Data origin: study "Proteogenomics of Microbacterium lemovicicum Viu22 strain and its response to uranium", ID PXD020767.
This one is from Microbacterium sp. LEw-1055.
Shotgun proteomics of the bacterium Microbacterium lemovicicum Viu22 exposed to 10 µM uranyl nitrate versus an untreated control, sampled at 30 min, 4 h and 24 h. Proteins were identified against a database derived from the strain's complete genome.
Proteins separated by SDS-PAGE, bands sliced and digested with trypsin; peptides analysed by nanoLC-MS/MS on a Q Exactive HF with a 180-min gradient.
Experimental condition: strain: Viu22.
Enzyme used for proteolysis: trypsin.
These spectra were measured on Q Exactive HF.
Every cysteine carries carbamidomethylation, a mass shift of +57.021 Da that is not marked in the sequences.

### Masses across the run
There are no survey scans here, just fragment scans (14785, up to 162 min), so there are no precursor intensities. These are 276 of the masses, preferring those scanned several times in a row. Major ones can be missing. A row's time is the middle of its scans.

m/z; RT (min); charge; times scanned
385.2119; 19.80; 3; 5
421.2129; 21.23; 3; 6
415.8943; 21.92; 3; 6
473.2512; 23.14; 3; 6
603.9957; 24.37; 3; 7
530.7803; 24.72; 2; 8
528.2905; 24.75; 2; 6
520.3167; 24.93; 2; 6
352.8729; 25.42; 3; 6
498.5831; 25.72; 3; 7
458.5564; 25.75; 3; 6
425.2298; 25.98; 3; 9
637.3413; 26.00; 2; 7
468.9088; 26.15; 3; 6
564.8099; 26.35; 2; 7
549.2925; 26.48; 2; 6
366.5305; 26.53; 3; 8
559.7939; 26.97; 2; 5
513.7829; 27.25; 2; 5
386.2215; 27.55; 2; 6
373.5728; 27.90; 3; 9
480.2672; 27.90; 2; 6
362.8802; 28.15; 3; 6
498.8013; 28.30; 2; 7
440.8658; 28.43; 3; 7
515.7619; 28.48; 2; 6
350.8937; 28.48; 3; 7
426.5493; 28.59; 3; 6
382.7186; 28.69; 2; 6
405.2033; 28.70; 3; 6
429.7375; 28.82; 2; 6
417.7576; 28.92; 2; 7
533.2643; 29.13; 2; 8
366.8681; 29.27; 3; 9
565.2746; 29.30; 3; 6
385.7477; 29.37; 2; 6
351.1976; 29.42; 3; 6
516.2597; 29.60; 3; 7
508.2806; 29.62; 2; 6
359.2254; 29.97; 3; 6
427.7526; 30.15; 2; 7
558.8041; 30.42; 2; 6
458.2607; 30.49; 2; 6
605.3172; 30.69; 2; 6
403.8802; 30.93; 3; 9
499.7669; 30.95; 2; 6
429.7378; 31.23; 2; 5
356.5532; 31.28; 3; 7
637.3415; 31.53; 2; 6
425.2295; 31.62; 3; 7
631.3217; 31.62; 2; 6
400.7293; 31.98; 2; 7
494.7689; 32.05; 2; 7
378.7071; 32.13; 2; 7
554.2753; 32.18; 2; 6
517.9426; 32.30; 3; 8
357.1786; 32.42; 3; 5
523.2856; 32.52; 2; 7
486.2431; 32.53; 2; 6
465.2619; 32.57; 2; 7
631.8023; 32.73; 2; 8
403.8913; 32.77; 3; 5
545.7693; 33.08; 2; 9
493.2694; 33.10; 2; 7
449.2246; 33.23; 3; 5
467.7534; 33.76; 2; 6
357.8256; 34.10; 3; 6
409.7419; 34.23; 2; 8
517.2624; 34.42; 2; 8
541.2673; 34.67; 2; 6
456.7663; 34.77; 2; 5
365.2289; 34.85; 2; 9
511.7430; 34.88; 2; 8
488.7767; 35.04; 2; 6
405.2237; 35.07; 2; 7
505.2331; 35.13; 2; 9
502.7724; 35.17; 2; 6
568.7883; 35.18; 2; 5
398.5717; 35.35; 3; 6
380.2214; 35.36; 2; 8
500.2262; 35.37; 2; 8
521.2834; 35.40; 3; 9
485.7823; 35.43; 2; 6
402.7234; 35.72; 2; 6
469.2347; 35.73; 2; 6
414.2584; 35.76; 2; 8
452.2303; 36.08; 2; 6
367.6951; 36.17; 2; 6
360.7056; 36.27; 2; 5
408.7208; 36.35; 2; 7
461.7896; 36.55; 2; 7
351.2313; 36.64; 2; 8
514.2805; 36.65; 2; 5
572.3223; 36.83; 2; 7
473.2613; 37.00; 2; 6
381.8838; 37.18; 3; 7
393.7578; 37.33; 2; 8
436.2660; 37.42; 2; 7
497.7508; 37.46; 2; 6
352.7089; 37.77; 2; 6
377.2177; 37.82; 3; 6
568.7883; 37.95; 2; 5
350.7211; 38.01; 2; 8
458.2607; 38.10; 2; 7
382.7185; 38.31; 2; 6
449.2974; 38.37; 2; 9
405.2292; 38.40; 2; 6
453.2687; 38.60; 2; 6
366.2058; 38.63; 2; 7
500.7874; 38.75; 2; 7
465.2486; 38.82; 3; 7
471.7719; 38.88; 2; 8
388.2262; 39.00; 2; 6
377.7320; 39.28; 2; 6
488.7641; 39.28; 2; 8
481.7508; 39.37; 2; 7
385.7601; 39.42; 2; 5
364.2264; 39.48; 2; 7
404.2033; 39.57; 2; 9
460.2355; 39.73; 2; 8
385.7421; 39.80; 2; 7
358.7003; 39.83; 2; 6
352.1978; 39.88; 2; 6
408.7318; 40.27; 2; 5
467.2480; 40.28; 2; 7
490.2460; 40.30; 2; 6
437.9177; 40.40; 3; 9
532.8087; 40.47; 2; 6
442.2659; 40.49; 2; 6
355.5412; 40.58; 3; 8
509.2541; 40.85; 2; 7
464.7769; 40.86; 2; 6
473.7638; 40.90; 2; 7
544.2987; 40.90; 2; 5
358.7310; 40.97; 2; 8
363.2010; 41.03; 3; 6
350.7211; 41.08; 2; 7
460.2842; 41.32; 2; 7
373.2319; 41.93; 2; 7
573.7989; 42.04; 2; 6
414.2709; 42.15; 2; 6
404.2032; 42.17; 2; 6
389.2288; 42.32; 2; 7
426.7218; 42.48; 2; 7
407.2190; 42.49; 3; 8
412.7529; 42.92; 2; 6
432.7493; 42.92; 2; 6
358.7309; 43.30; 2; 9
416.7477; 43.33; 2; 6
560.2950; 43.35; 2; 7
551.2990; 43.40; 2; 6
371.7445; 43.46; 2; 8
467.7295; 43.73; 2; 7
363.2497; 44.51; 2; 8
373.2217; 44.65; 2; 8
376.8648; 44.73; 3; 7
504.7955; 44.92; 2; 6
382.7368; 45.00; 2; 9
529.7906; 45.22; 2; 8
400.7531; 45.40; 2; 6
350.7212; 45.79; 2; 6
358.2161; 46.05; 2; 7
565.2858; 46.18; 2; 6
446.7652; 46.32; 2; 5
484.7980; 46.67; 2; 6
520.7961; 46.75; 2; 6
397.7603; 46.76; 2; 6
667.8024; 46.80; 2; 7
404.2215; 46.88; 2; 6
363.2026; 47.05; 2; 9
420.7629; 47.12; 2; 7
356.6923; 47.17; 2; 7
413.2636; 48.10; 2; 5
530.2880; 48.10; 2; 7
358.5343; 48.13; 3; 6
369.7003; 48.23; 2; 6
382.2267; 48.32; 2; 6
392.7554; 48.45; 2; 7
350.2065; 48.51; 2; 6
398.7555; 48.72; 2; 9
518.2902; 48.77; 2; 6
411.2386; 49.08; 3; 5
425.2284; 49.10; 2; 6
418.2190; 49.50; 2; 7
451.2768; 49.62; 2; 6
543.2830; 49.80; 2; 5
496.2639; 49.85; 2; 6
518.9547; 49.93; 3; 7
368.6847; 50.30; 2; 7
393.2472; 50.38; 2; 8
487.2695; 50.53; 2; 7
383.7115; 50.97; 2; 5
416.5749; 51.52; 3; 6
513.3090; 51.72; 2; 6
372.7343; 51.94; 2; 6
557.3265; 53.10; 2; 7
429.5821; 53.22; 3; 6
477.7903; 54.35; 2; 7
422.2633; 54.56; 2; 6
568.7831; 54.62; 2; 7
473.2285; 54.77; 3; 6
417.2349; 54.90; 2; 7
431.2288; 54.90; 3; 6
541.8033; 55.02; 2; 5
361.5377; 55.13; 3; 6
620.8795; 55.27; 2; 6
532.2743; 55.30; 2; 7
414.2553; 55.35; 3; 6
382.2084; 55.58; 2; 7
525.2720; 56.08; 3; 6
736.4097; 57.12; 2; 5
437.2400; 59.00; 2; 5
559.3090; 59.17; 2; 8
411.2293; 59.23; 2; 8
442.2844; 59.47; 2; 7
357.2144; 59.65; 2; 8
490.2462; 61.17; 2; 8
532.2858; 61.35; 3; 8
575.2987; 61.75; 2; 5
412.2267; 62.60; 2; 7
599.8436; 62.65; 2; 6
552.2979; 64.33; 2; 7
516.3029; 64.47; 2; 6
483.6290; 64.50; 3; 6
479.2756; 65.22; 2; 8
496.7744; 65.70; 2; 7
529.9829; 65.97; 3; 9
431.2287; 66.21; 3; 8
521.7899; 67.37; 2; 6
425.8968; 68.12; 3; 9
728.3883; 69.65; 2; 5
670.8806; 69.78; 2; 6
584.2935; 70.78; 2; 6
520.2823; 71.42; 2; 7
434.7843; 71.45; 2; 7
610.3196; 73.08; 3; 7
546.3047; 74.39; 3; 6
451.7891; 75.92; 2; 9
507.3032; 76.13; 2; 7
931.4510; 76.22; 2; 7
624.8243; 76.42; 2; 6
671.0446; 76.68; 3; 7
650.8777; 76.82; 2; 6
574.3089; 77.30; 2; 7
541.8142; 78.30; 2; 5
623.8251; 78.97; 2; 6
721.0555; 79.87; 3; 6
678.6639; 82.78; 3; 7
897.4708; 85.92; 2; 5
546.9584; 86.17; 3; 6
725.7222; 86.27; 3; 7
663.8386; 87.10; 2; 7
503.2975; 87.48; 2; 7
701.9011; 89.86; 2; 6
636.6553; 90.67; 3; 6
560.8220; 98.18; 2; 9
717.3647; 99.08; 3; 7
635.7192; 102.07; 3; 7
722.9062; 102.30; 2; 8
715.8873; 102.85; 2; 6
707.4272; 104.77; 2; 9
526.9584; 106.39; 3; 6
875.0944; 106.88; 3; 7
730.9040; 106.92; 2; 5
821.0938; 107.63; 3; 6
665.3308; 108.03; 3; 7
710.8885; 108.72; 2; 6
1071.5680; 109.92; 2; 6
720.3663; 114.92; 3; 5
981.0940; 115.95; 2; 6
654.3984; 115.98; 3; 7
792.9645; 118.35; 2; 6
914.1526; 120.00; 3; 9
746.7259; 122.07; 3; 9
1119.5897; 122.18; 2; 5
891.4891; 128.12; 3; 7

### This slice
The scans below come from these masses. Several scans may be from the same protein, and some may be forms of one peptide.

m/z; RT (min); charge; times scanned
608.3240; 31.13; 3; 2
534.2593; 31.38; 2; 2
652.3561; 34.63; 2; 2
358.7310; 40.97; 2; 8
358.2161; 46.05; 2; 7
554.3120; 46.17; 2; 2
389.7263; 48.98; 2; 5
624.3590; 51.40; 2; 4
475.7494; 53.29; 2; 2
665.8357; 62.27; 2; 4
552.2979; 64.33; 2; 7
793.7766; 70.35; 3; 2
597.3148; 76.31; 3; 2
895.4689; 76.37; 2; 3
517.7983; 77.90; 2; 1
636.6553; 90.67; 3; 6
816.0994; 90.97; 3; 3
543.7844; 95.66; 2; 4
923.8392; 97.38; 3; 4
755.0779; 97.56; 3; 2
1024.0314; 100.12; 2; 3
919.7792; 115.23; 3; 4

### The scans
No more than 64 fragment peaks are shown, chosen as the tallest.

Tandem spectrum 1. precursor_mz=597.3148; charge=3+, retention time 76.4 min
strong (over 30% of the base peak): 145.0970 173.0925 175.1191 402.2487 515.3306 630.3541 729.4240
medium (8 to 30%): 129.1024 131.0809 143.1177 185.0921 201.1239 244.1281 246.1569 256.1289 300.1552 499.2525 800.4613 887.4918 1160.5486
Top hit: TATTAALDASSAVDLGVAR, 0.99
Assigned peaks: 145.10 -> a2; 173.09 -> b2; 175.12 -> y1; 244.13 -> internal TAA; 246.16 -> y2; 256.13 -> b3-H2O; 300.16 -> internal ALD; 402.25 -> y4; 499.25 -> b6-H2O; 515.33 -> y5; 630.35 -> b7; 729.42 -> y7; 800.46 -> y8; 887.49 -> y9

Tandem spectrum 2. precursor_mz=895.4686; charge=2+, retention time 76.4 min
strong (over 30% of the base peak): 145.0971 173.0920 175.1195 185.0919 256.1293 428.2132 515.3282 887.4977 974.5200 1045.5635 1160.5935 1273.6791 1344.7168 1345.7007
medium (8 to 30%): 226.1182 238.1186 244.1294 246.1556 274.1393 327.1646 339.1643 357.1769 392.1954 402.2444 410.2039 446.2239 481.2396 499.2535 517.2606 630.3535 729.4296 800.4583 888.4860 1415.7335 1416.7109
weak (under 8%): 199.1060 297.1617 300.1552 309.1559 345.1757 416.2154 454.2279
Same neutral mass as scan 1, at another charge and at about the same time. The peaks in common include scan 1's b7, y1, y2, y4, y5, y7, y8 and y9.
Top hit: TATTAALDASSAVDLGVAR, 0.99
Assigned peaks: 145.10 -> a2; 173.09 -> b2; 175.12 -> y1; 226.12 -> internal TAA-H2O; 244.13 -> internal TAA; 246.16 -> y2; 256.13 -> b3-H2O; 274.14 -> b3; 300.16 -> internal ALD; 345.18 -> internal ATTA; 357.18 -> b4-H2O; 402.24 -> y4; 428.21 -> b5-H2O; 446.22 -> b5; 499.25 -> b6-H2O; 515.33 -> y5; 517.26 -> b6; 630.35 -> b7; 729.43 -> y7; 800.46 -> y8; 887.50 -> y9; 974.52 -> y10; 1045.56 -> y11; 1160.59 -> b13; 1273.68 -> y13; 1344.72 -> y14; 1415.73 -> y15

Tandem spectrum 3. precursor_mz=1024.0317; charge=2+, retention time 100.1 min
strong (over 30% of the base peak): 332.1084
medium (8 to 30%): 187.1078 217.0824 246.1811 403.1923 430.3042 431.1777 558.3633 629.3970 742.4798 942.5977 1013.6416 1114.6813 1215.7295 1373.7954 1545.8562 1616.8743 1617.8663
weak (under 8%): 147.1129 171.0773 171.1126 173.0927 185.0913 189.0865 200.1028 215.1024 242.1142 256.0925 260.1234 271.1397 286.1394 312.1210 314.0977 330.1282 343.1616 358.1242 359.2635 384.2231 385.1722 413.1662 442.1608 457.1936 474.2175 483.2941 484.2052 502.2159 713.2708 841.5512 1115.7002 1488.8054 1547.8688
Top hit: TDDVAGDGTTTATVLAQALVK, 0.99
Assigned peaks: 147.11 -> y1; 171.11 -> internal VA; 173.09 -> internal TA; 187.11 -> internal DV-CO; 189.09 -> a2; 200.10 -> internal AQ; 215.10 -> internal DV; 217.08 -> b2; 242.11 -> internal GTT-H2O; 246.18 -> y2; 260.12 -> internal GTT; 271.14 -> internal AQA; 286.14 -> internal DVA; 314.10 -> b3-H2O; 330.13 -> internal DDV; 332.11 -> b3; 343.16 -> internal DVAG; 359.26 -> y3; 384.22 -> internal LAQA; 413.17 -> b4-H2O; 430.30 -> y4; 431.18 -> b4; 474.22 -> a5; 484.21 -> b5-H2O; 502.22 -> b5; 558.36 -> y5; 629.40 -> y6; 713.27 -> b8-H2O; 742.48 -> y7; 841.55 -> y8; 942.60 -> y9; 1013.64 -> y10; 1114.68 -> y11; 1215.73 -> y12; 1373.80 -> y14; 1488.81 -> y15; 1545.86 -> y16; 1616.87 -> y17; 1617.87 -> y17 iso1

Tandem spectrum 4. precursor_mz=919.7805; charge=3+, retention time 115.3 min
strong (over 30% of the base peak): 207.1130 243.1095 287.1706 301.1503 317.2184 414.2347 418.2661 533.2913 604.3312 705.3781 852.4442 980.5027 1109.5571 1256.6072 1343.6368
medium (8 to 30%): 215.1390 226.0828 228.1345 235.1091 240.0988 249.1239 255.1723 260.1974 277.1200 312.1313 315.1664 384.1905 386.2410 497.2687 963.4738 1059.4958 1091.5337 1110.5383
Top hit: VSGGITGTEADALNQSFEQFTADTGIK, 0.99
Assigned peaks: 207.11 -> internal SF-CO; 215.14 -> internal IT; 228.13 -> internal LN; 235.11 -> internal SF; 243.11 -> internal NQ; 249.12 -> internal FT; 260.20 -> y2; 277.12 -> internal FE; 301.15 -> b4; 315.17 -> internal SGGI; 317.22 -> y3; 386.24 -> a5; 414.23 -> b5; 418.27 -> y4; 497.27 -> b6-H2O; 533.29 -> y5; 604.33 -> y6; 705.38 -> y7; 852.44 -> y8; 963.47 -> y9-NH3; 980.50 -> y9; 1059.50 -> b12; 1091.53 -> y10-H2O; 1109.56 -> y10; 1256.61 -> y11; 1343.64 -> y12

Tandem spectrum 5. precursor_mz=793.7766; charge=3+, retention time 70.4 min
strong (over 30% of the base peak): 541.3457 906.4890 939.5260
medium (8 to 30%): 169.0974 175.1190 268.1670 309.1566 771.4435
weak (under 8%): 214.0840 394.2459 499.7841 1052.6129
Top hit: LARPAGPQDPGPGLLPATEPAVVR, 0.90
Assigned peaks: 169.10 -> internal PA; 175.12 -> y1; 268.17 -> internal PGL; 309.16 -> internal PGPG; 541.35 -> y5; 771.44 -> y7; 906.49 -> b9; 939.53 -> y9; 1052.61 -> y10

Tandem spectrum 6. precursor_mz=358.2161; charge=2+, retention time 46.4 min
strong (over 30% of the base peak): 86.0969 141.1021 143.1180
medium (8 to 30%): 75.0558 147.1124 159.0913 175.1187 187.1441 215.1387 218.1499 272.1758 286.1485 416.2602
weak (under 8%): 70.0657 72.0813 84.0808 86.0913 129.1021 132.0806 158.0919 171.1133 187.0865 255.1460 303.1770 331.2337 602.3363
Top hit: unassigned

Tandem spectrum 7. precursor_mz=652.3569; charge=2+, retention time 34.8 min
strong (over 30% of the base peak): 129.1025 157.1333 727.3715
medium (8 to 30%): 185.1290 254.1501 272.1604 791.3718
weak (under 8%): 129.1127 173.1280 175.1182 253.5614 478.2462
Top hit: AISLKPTDGM(ox)VR, 0.90
Assigned peaks: 129.11 -> imm R; 157.13 -> a2; 175.12 -> y1; 185.13 -> b2; 254.15 -> b3-H2O; 272.16 -> b3; 478.25 -> y4; 727.37 -> y7-CH4SO; 791.37 -> y7

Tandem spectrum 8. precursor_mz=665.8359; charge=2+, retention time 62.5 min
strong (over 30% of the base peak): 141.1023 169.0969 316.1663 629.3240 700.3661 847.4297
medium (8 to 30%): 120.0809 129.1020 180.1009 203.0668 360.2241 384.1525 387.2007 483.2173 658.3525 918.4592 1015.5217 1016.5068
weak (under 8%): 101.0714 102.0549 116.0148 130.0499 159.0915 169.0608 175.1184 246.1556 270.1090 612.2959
Top hit: SDIPAFAPGDNVK, 0.99
Assigned peaks: 120.08 -> imm F; 129.10 -> y1-H2O; 203.07 -> b2; 270.11 -> internal PGD; 316.17 -> internal PAF; 360.22 -> y3; 384.15 -> internal PGDN; 387.20 -> internal PAFA; 483.22 -> internal PGDNV; 612.30 -> y6-NH3; 629.32 -> y6; 700.37 -> y7; 847.43 -> y8; 918.46 -> y9; 1015.52 -> y10

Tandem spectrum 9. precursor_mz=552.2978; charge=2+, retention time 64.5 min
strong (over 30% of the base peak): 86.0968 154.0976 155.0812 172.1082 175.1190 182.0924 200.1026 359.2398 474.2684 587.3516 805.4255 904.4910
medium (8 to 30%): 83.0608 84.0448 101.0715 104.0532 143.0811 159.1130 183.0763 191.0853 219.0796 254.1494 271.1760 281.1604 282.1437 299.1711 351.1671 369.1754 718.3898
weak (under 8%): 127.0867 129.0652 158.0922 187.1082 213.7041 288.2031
Top hit: QAVSMIDAIR, 0.99
Assigned peaks: 84.04 -> imm Q-NH3; 86.10 -> imm L/I; 101.07 -> a1; 104.05 -> imm M; 158.09 -> y1-NH3; 159.11 -> internal VS-CO; 172.11 -> a2; 175.12 -> y1; 182.09 -> b2-H2O; 183.08 -> b2-NH3; 187.11 -> internal VS; 191.09 -> internal SM-CO; 200.10 -> b2; 219.08 -> internal SM; 271.18 -> a3; 281.16 -> b3-H2O; 282.14 -> b3-NH3; 288.20 -> y2; 299.17 -> b3; 359.24 -> y3; 369.18 -> b4-NH3; 474.27 -> y4; 587.35 -> y5; 718.39 -> y6; 805.43 -> y7; 904.49 -> y8

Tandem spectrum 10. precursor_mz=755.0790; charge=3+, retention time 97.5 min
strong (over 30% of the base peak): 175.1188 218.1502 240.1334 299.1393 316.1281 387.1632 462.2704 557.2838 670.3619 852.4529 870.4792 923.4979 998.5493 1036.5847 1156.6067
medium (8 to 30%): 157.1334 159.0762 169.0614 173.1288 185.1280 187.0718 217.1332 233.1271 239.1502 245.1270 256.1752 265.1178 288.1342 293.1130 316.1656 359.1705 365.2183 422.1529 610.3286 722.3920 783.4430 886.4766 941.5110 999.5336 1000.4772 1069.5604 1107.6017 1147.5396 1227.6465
Top hit: VRPEQLEALASAGASLLGTSHR, 0.99
Assigned peaks: 157.13 -> internal AL-CO; 159.08 -> internal AS; 175.12 -> y1; 185.13 -> internal AL; 233.13 -> b4-NH3(2+); 239.15 -> b2-NH3; 256.18 -> b2; 557.28 -> y5; 610.33 -> b5; 670.36 -> y6; 783.44 -> y7; 852.45 -> b7; 870.48 -> y8; 923.50 -> b8; 941.51 -> y9; 998.55 -> y10; 1036.58 -> b9; 1069.56 -> y11; 1107.60 -> b10; 1156.61 -> y12; 1227.65 -> y13
Further peaks fit a co-eluting peptide: EGFAYYEEKFDYPYPFAK [z=3] - 187.07 -> b2; 218.15 -> y2; 365.22 -> y3; 462.27 -> y4; 1000.48 -> y8; 1147.54 -> y9

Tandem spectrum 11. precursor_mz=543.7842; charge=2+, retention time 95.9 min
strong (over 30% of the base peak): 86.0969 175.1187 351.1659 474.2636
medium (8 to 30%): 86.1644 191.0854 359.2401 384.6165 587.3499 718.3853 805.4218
Against scan 9, this peptide measures about 17.03 Da lighter. Recurring here: that scan's y1, y3, y4, y5, y6 and y7.
Top hit: (pyro)-QAVSMIDAIR, 0.99
Assigned peaks: 86.10 -> imm L/I; 175.12 -> y1; 351.17 -> b4-H2O; 359.24 -> y3; 474.26 -> y4; 587.35 -> y5; 718.39 -> y6; 805.42 -> y7

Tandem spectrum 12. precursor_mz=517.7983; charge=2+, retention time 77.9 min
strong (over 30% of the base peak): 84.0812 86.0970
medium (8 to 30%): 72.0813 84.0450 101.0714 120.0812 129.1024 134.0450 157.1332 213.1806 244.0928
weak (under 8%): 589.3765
Top hit: KIFSILAQD, 0.90
Assigned peaks: 84.05 -> imm Q-NH3; 84.08 -> imm K-NH3; 86.10 -> imm L/I; 101.07 -> imm Q; 120.08 -> imm F; 134.05 -> y1; 244.09 -> y2-H2O; 589.38 -> b5

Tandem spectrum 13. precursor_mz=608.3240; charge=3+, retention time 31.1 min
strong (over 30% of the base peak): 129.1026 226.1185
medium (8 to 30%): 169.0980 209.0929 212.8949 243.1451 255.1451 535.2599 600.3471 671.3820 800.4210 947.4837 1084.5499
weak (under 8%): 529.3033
Top hit: VNKPQTAHFEAAGVTPR, 0.90
Assigned peaks: 255.15 -> y2-NH3; 529.30 -> y5; 535.26 -> internal PQTAH; 600.35 -> y6; 671.38 -> y7; 800.42 -> y8; 947.48 -> y9; 1084.55 -> y10

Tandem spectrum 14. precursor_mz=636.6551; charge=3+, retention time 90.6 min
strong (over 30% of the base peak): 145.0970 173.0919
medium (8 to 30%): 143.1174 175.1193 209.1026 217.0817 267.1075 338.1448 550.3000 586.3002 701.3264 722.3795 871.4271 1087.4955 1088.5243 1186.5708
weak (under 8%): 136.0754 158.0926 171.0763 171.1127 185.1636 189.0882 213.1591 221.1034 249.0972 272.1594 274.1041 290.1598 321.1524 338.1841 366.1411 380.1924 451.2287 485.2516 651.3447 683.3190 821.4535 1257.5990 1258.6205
Top hit: TAVLEHAVSEGLDTFYR, 0.99
Assigned peaks: 136.08 -> imm Y; 143.12 -> internal AV-CO; 145.10 -> a2; 158.09 -> y1-NH3; 171.11 -> internal AV; 173.09 -> b2; 175.12 -> y1; 185.16 -> internal VL-CO; 189.09 -> internal SE-CO; 209.10 -> internal HA; 213.16 -> internal VL; 217.08 -> internal SE; 249.10 -> internal EH-H2O; 267.11 -> internal EH; 272.16 -> b3; 274.10 -> internal SEG; 321.15 -> y2-NH3; 338.14 -> internal EHA; 338.18 -> y2; 380.19 -> internal LEH; 451.23 -> internal LEHA; 485.25 -> y3; 586.30 -> y4; 651.34 -> b6; 683.32 -> y5-H2O; 701.33 -> y5; 722.38 -> b7; 821.45 -> b8; 871.43 -> y7; 1087.50 -> y9; 1186.57 -> y10; 1257.60 -> y11

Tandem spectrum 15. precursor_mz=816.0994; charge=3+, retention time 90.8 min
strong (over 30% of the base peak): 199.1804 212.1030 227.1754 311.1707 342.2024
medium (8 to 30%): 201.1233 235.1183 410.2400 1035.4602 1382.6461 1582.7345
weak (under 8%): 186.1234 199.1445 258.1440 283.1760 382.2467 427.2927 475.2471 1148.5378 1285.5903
Top hit: LLDLPNVVVTPHLGASTDEAQEK, 0.90
Assigned peaks: 199.14 -> internal VV; 199.18 -> a2; 201.12 -> internal VT; 212.10 -> internal PN; 227.18 -> b2; 235.12 -> internal PH; 258.14 -> y2-H2O; 311.17 -> internal PNV; 342.20 -> b3; 410.24 -> internal PNVV; 475.25 -> y4; 1035.46 -> y10; 1148.54 -> y11; 1285.59 -> y12; 1382.65 -> y13

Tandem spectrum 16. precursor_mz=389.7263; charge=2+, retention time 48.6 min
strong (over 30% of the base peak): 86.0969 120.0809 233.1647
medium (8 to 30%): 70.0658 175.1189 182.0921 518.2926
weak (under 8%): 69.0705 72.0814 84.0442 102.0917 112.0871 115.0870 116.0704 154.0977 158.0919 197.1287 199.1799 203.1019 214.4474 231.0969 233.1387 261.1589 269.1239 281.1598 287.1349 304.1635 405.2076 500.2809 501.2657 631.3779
Top hit: unassigned

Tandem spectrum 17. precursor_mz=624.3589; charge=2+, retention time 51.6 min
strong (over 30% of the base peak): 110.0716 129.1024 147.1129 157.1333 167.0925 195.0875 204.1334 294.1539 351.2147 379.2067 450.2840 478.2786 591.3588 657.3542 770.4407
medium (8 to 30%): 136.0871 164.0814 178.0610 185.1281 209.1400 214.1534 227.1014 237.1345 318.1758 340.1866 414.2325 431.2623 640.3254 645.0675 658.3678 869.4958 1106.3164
Top hit: AIGHVLPELNGK, 0.99
Assigned peaks: 110.07 -> imm H; 129.10 -> y1-H2O; 147.11 -> y1; 157.13 -> a2; 167.09 -> internal GH-CO; 185.13 -> b2; 195.09 -> internal GH; 204.13 -> y2; 209.14 -> internal HV-CO; 214.15 -> a3; 227.10 -> internal PE; 237.13 -> internal HV; 294.15 -> internal GHV; 318.18 -> y3; 340.19 -> internal LPE; 351.21 -> a4; 379.21 -> b4; 414.23 -> y4-NH3; 431.26 -> y4; 450.28 -> a5; 478.28 -> b5; 591.36 -> b6; 640.33 -> y6-NH3; 657.35 -> y6; 770.44 -> y7; 869.50 -> y8

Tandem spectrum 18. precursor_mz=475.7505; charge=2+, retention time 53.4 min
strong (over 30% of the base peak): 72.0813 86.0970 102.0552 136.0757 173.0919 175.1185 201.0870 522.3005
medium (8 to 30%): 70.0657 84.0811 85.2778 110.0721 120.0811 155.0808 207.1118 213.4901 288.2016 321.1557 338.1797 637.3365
Top hit: AELDAIYR, 0.99
Assigned peaks: 86.10 -> imm L/I; 102.06 -> imm E; 136.08 -> imm Y; 173.09 -> a2; 175.12 -> y1; 201.09 -> b2; 321.16 -> y2-NH3; 338.18 -> y2; 522.30 -> y4; 637.34 -> y5

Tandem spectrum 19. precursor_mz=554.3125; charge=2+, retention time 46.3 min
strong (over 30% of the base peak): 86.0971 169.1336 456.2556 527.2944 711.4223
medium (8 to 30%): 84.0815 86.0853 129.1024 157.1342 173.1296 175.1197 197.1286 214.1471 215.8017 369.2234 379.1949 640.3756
Top hit: EAPVALASPPR, 0.99
Assigned peaks: 86.10 -> imm L/I; 169.13 -> internal PV-CO; 175.12 -> y1; 197.13 -> internal PV; 369.22 -> y3; 379.19 -> b4-H2O; 456.26 -> y4; 527.29 -> y5; 640.38 -> y6; 711.42 -> y7

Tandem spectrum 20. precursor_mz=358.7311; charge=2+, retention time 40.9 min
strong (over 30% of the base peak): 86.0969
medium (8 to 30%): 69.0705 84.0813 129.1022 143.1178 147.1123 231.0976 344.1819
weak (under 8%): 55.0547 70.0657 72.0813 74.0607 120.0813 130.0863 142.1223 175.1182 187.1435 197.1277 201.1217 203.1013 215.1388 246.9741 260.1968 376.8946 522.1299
Top hit: unknown

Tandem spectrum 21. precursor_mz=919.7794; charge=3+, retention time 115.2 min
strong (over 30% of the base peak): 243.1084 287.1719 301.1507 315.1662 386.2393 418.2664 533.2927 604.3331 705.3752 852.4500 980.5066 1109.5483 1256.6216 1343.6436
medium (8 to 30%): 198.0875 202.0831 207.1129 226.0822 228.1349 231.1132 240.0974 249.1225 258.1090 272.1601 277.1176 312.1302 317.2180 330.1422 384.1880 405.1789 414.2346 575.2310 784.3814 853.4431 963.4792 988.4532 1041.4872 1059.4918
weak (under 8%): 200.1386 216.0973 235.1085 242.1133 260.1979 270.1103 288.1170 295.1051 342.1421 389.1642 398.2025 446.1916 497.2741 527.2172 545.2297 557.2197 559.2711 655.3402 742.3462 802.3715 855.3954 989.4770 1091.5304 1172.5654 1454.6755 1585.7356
Same precursor as scan 4 and at about the same time. Shared peaks include scan 4's y5, y6, y7, y8, y9, y10, y11 and y12.
Top hit: VSGGITGTEADALNQSFEQFTADTGIK, 0.99
Assigned peaks: 198.09 -> internal QS-H2O; 200.14 -> internal LN-CO; 202.08 -> internal SGG; 207.11 -> internal SF-CO; 216.10 -> internal QS; 228.13 -> internal LN; 231.11 -> internal FT-H2O; 235.11 -> internal SF; 240.10 -> internal EQ-H2O; 243.11 -> internal NQ; 249.12 -> internal FT; 258.11 -> internal EQ; 260.20 -> y2; 270.11 -> internal GTE-H2O; 272.16 -> internal GIT; 277.12 -> internal FE; 288.12 -> internal GTE; 301.15 -> b4; 312.13 -> internal NQS-H2O; 315.17 -> internal SGGI; 317.22 -> y3; 330.14 -> internal NQS; 386.24 -> a5; 389.16 -> internal TGTE; 405.18 -> internal FEQ; 414.23 -> b5; 418.27 -> y4; 497.27 -> b6-H2O; 533.29 -> y5; 604.33 -> y6; 655.34 -> b8-H2O; 705.38 -> y7; 784.38 -> b9-H2O; 852.45 -> y8; 963.48 -> y9-NH3; 980.51 -> y9; 988.45 -> b11; 1041.49 -> b12-H2O; 1059.49 -> b12; 1091.53 -> y10-H2O; 1109.55 -> y10; 1172.57 -> b13; 1256.62 -> y11; 1343.64 -> y12; 1454.68 -> y13-NH3; 1585.74 -> y14

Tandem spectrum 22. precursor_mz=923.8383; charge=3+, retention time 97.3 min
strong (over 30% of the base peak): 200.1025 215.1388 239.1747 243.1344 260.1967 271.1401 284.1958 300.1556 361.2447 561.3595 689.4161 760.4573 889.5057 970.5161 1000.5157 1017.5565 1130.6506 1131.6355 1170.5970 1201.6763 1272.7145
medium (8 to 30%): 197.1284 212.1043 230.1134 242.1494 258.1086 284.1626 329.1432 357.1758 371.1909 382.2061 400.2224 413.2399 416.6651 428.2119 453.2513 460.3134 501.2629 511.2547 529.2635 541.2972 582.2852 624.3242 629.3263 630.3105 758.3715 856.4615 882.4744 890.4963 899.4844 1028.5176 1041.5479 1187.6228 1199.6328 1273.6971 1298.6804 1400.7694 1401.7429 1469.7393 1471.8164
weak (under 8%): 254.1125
Top hit: AVLEGATKEAAEKAQAALQEAGATVTLK, 0.99
Assigned peaks: 197.13 -> internal TL-H2O; 200.10 -> internal AQ; 212.10 -> internal GAT-H2O; 215.14 -> internal TL; 230.11 -> internal GAT; 242.15 -> internal LQ; 243.13 -> internal LE; 258.11 -> internal QE; 260.20 -> y2; 271.14 -> internal AQA; 284.20 -> b3; 300.16 -> internal LEG; 329.14 -> internal QEA; 361.24 -> y3; 371.19 -> internal LQE; 413.24 -> b4; 460.31 -> y4; 541.30 -> b6; 561.36 -> y5; 689.42 -> y7; 760.46 -> y8; 856.46 -> y17-NH3(2+); 889.51 -> y9; 899.48 -> b9; 970.52 -> b10; 1000.52 -> y10-NH3; 1017.56 -> y10; 1041.55 -> b11; 1130.65 -> y11; 1170.60 -> b12; 1201.68 -> y12; 1272.71 -> y13; 1298.68 -> b13; 1400.77 -> y14; 1471.82 -> y15

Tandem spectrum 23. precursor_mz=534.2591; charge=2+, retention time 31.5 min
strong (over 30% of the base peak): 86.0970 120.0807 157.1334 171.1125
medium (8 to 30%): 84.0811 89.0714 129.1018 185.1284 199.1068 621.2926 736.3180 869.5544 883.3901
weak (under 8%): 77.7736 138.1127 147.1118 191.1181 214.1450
Top hit: IAFDSQSGSR, 0.90
Assigned peaks: 86.10 -> imm L/I; 120.08 -> imm F; 157.13 -> a2; 185.13 -> b2; 621.29 -> y6; 736.32 -> y7; 883.39 -> y8

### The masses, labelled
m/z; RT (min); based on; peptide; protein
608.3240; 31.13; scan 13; VNKPQTAHFEAAGVTPR; -
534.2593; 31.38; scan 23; IAFDSQSGSR; -
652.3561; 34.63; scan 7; AISLKPTDGM(ox)VR; -
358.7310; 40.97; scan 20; unknown; -
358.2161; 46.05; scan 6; unknown; -
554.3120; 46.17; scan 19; EAPVALASPPR; -
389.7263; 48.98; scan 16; unknown; -
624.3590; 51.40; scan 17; AIGHVLPELNGK; -
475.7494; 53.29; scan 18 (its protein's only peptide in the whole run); AELDAIYR; Sulfurtransferase (A0ACD4BAV4) (rests on one peptide)
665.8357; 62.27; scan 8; SDIPAFAPGDNVK; -
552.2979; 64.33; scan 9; QAVSMIDAIR; -
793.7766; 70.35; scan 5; LARPAGPQDPGPGLLPATEPAVVR; -
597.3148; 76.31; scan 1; TATTAALDASSAVDLGVAR; -
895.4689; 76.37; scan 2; TATTAALDASSAVDLGVAR; -
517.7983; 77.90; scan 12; KIFSILAQD; -
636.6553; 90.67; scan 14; TAVLEHAVSEGLDTFYR; -
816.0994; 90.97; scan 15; LLDLPNVVVTPHLGASTDEAQEK; -
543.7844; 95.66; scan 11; (pyro)-QAVSMIDAIR; -
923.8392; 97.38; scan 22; AVLEGATKEAAEKAQAALQEAGATVTLK; -
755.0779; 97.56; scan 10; VRPEQLEALASAGASLLGTSHR; -
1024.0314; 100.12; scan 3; TDDVAGDGTTTATVLAQALVK; -
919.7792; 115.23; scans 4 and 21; VSGGITGTEADALNQSFEQFTADTGIK; -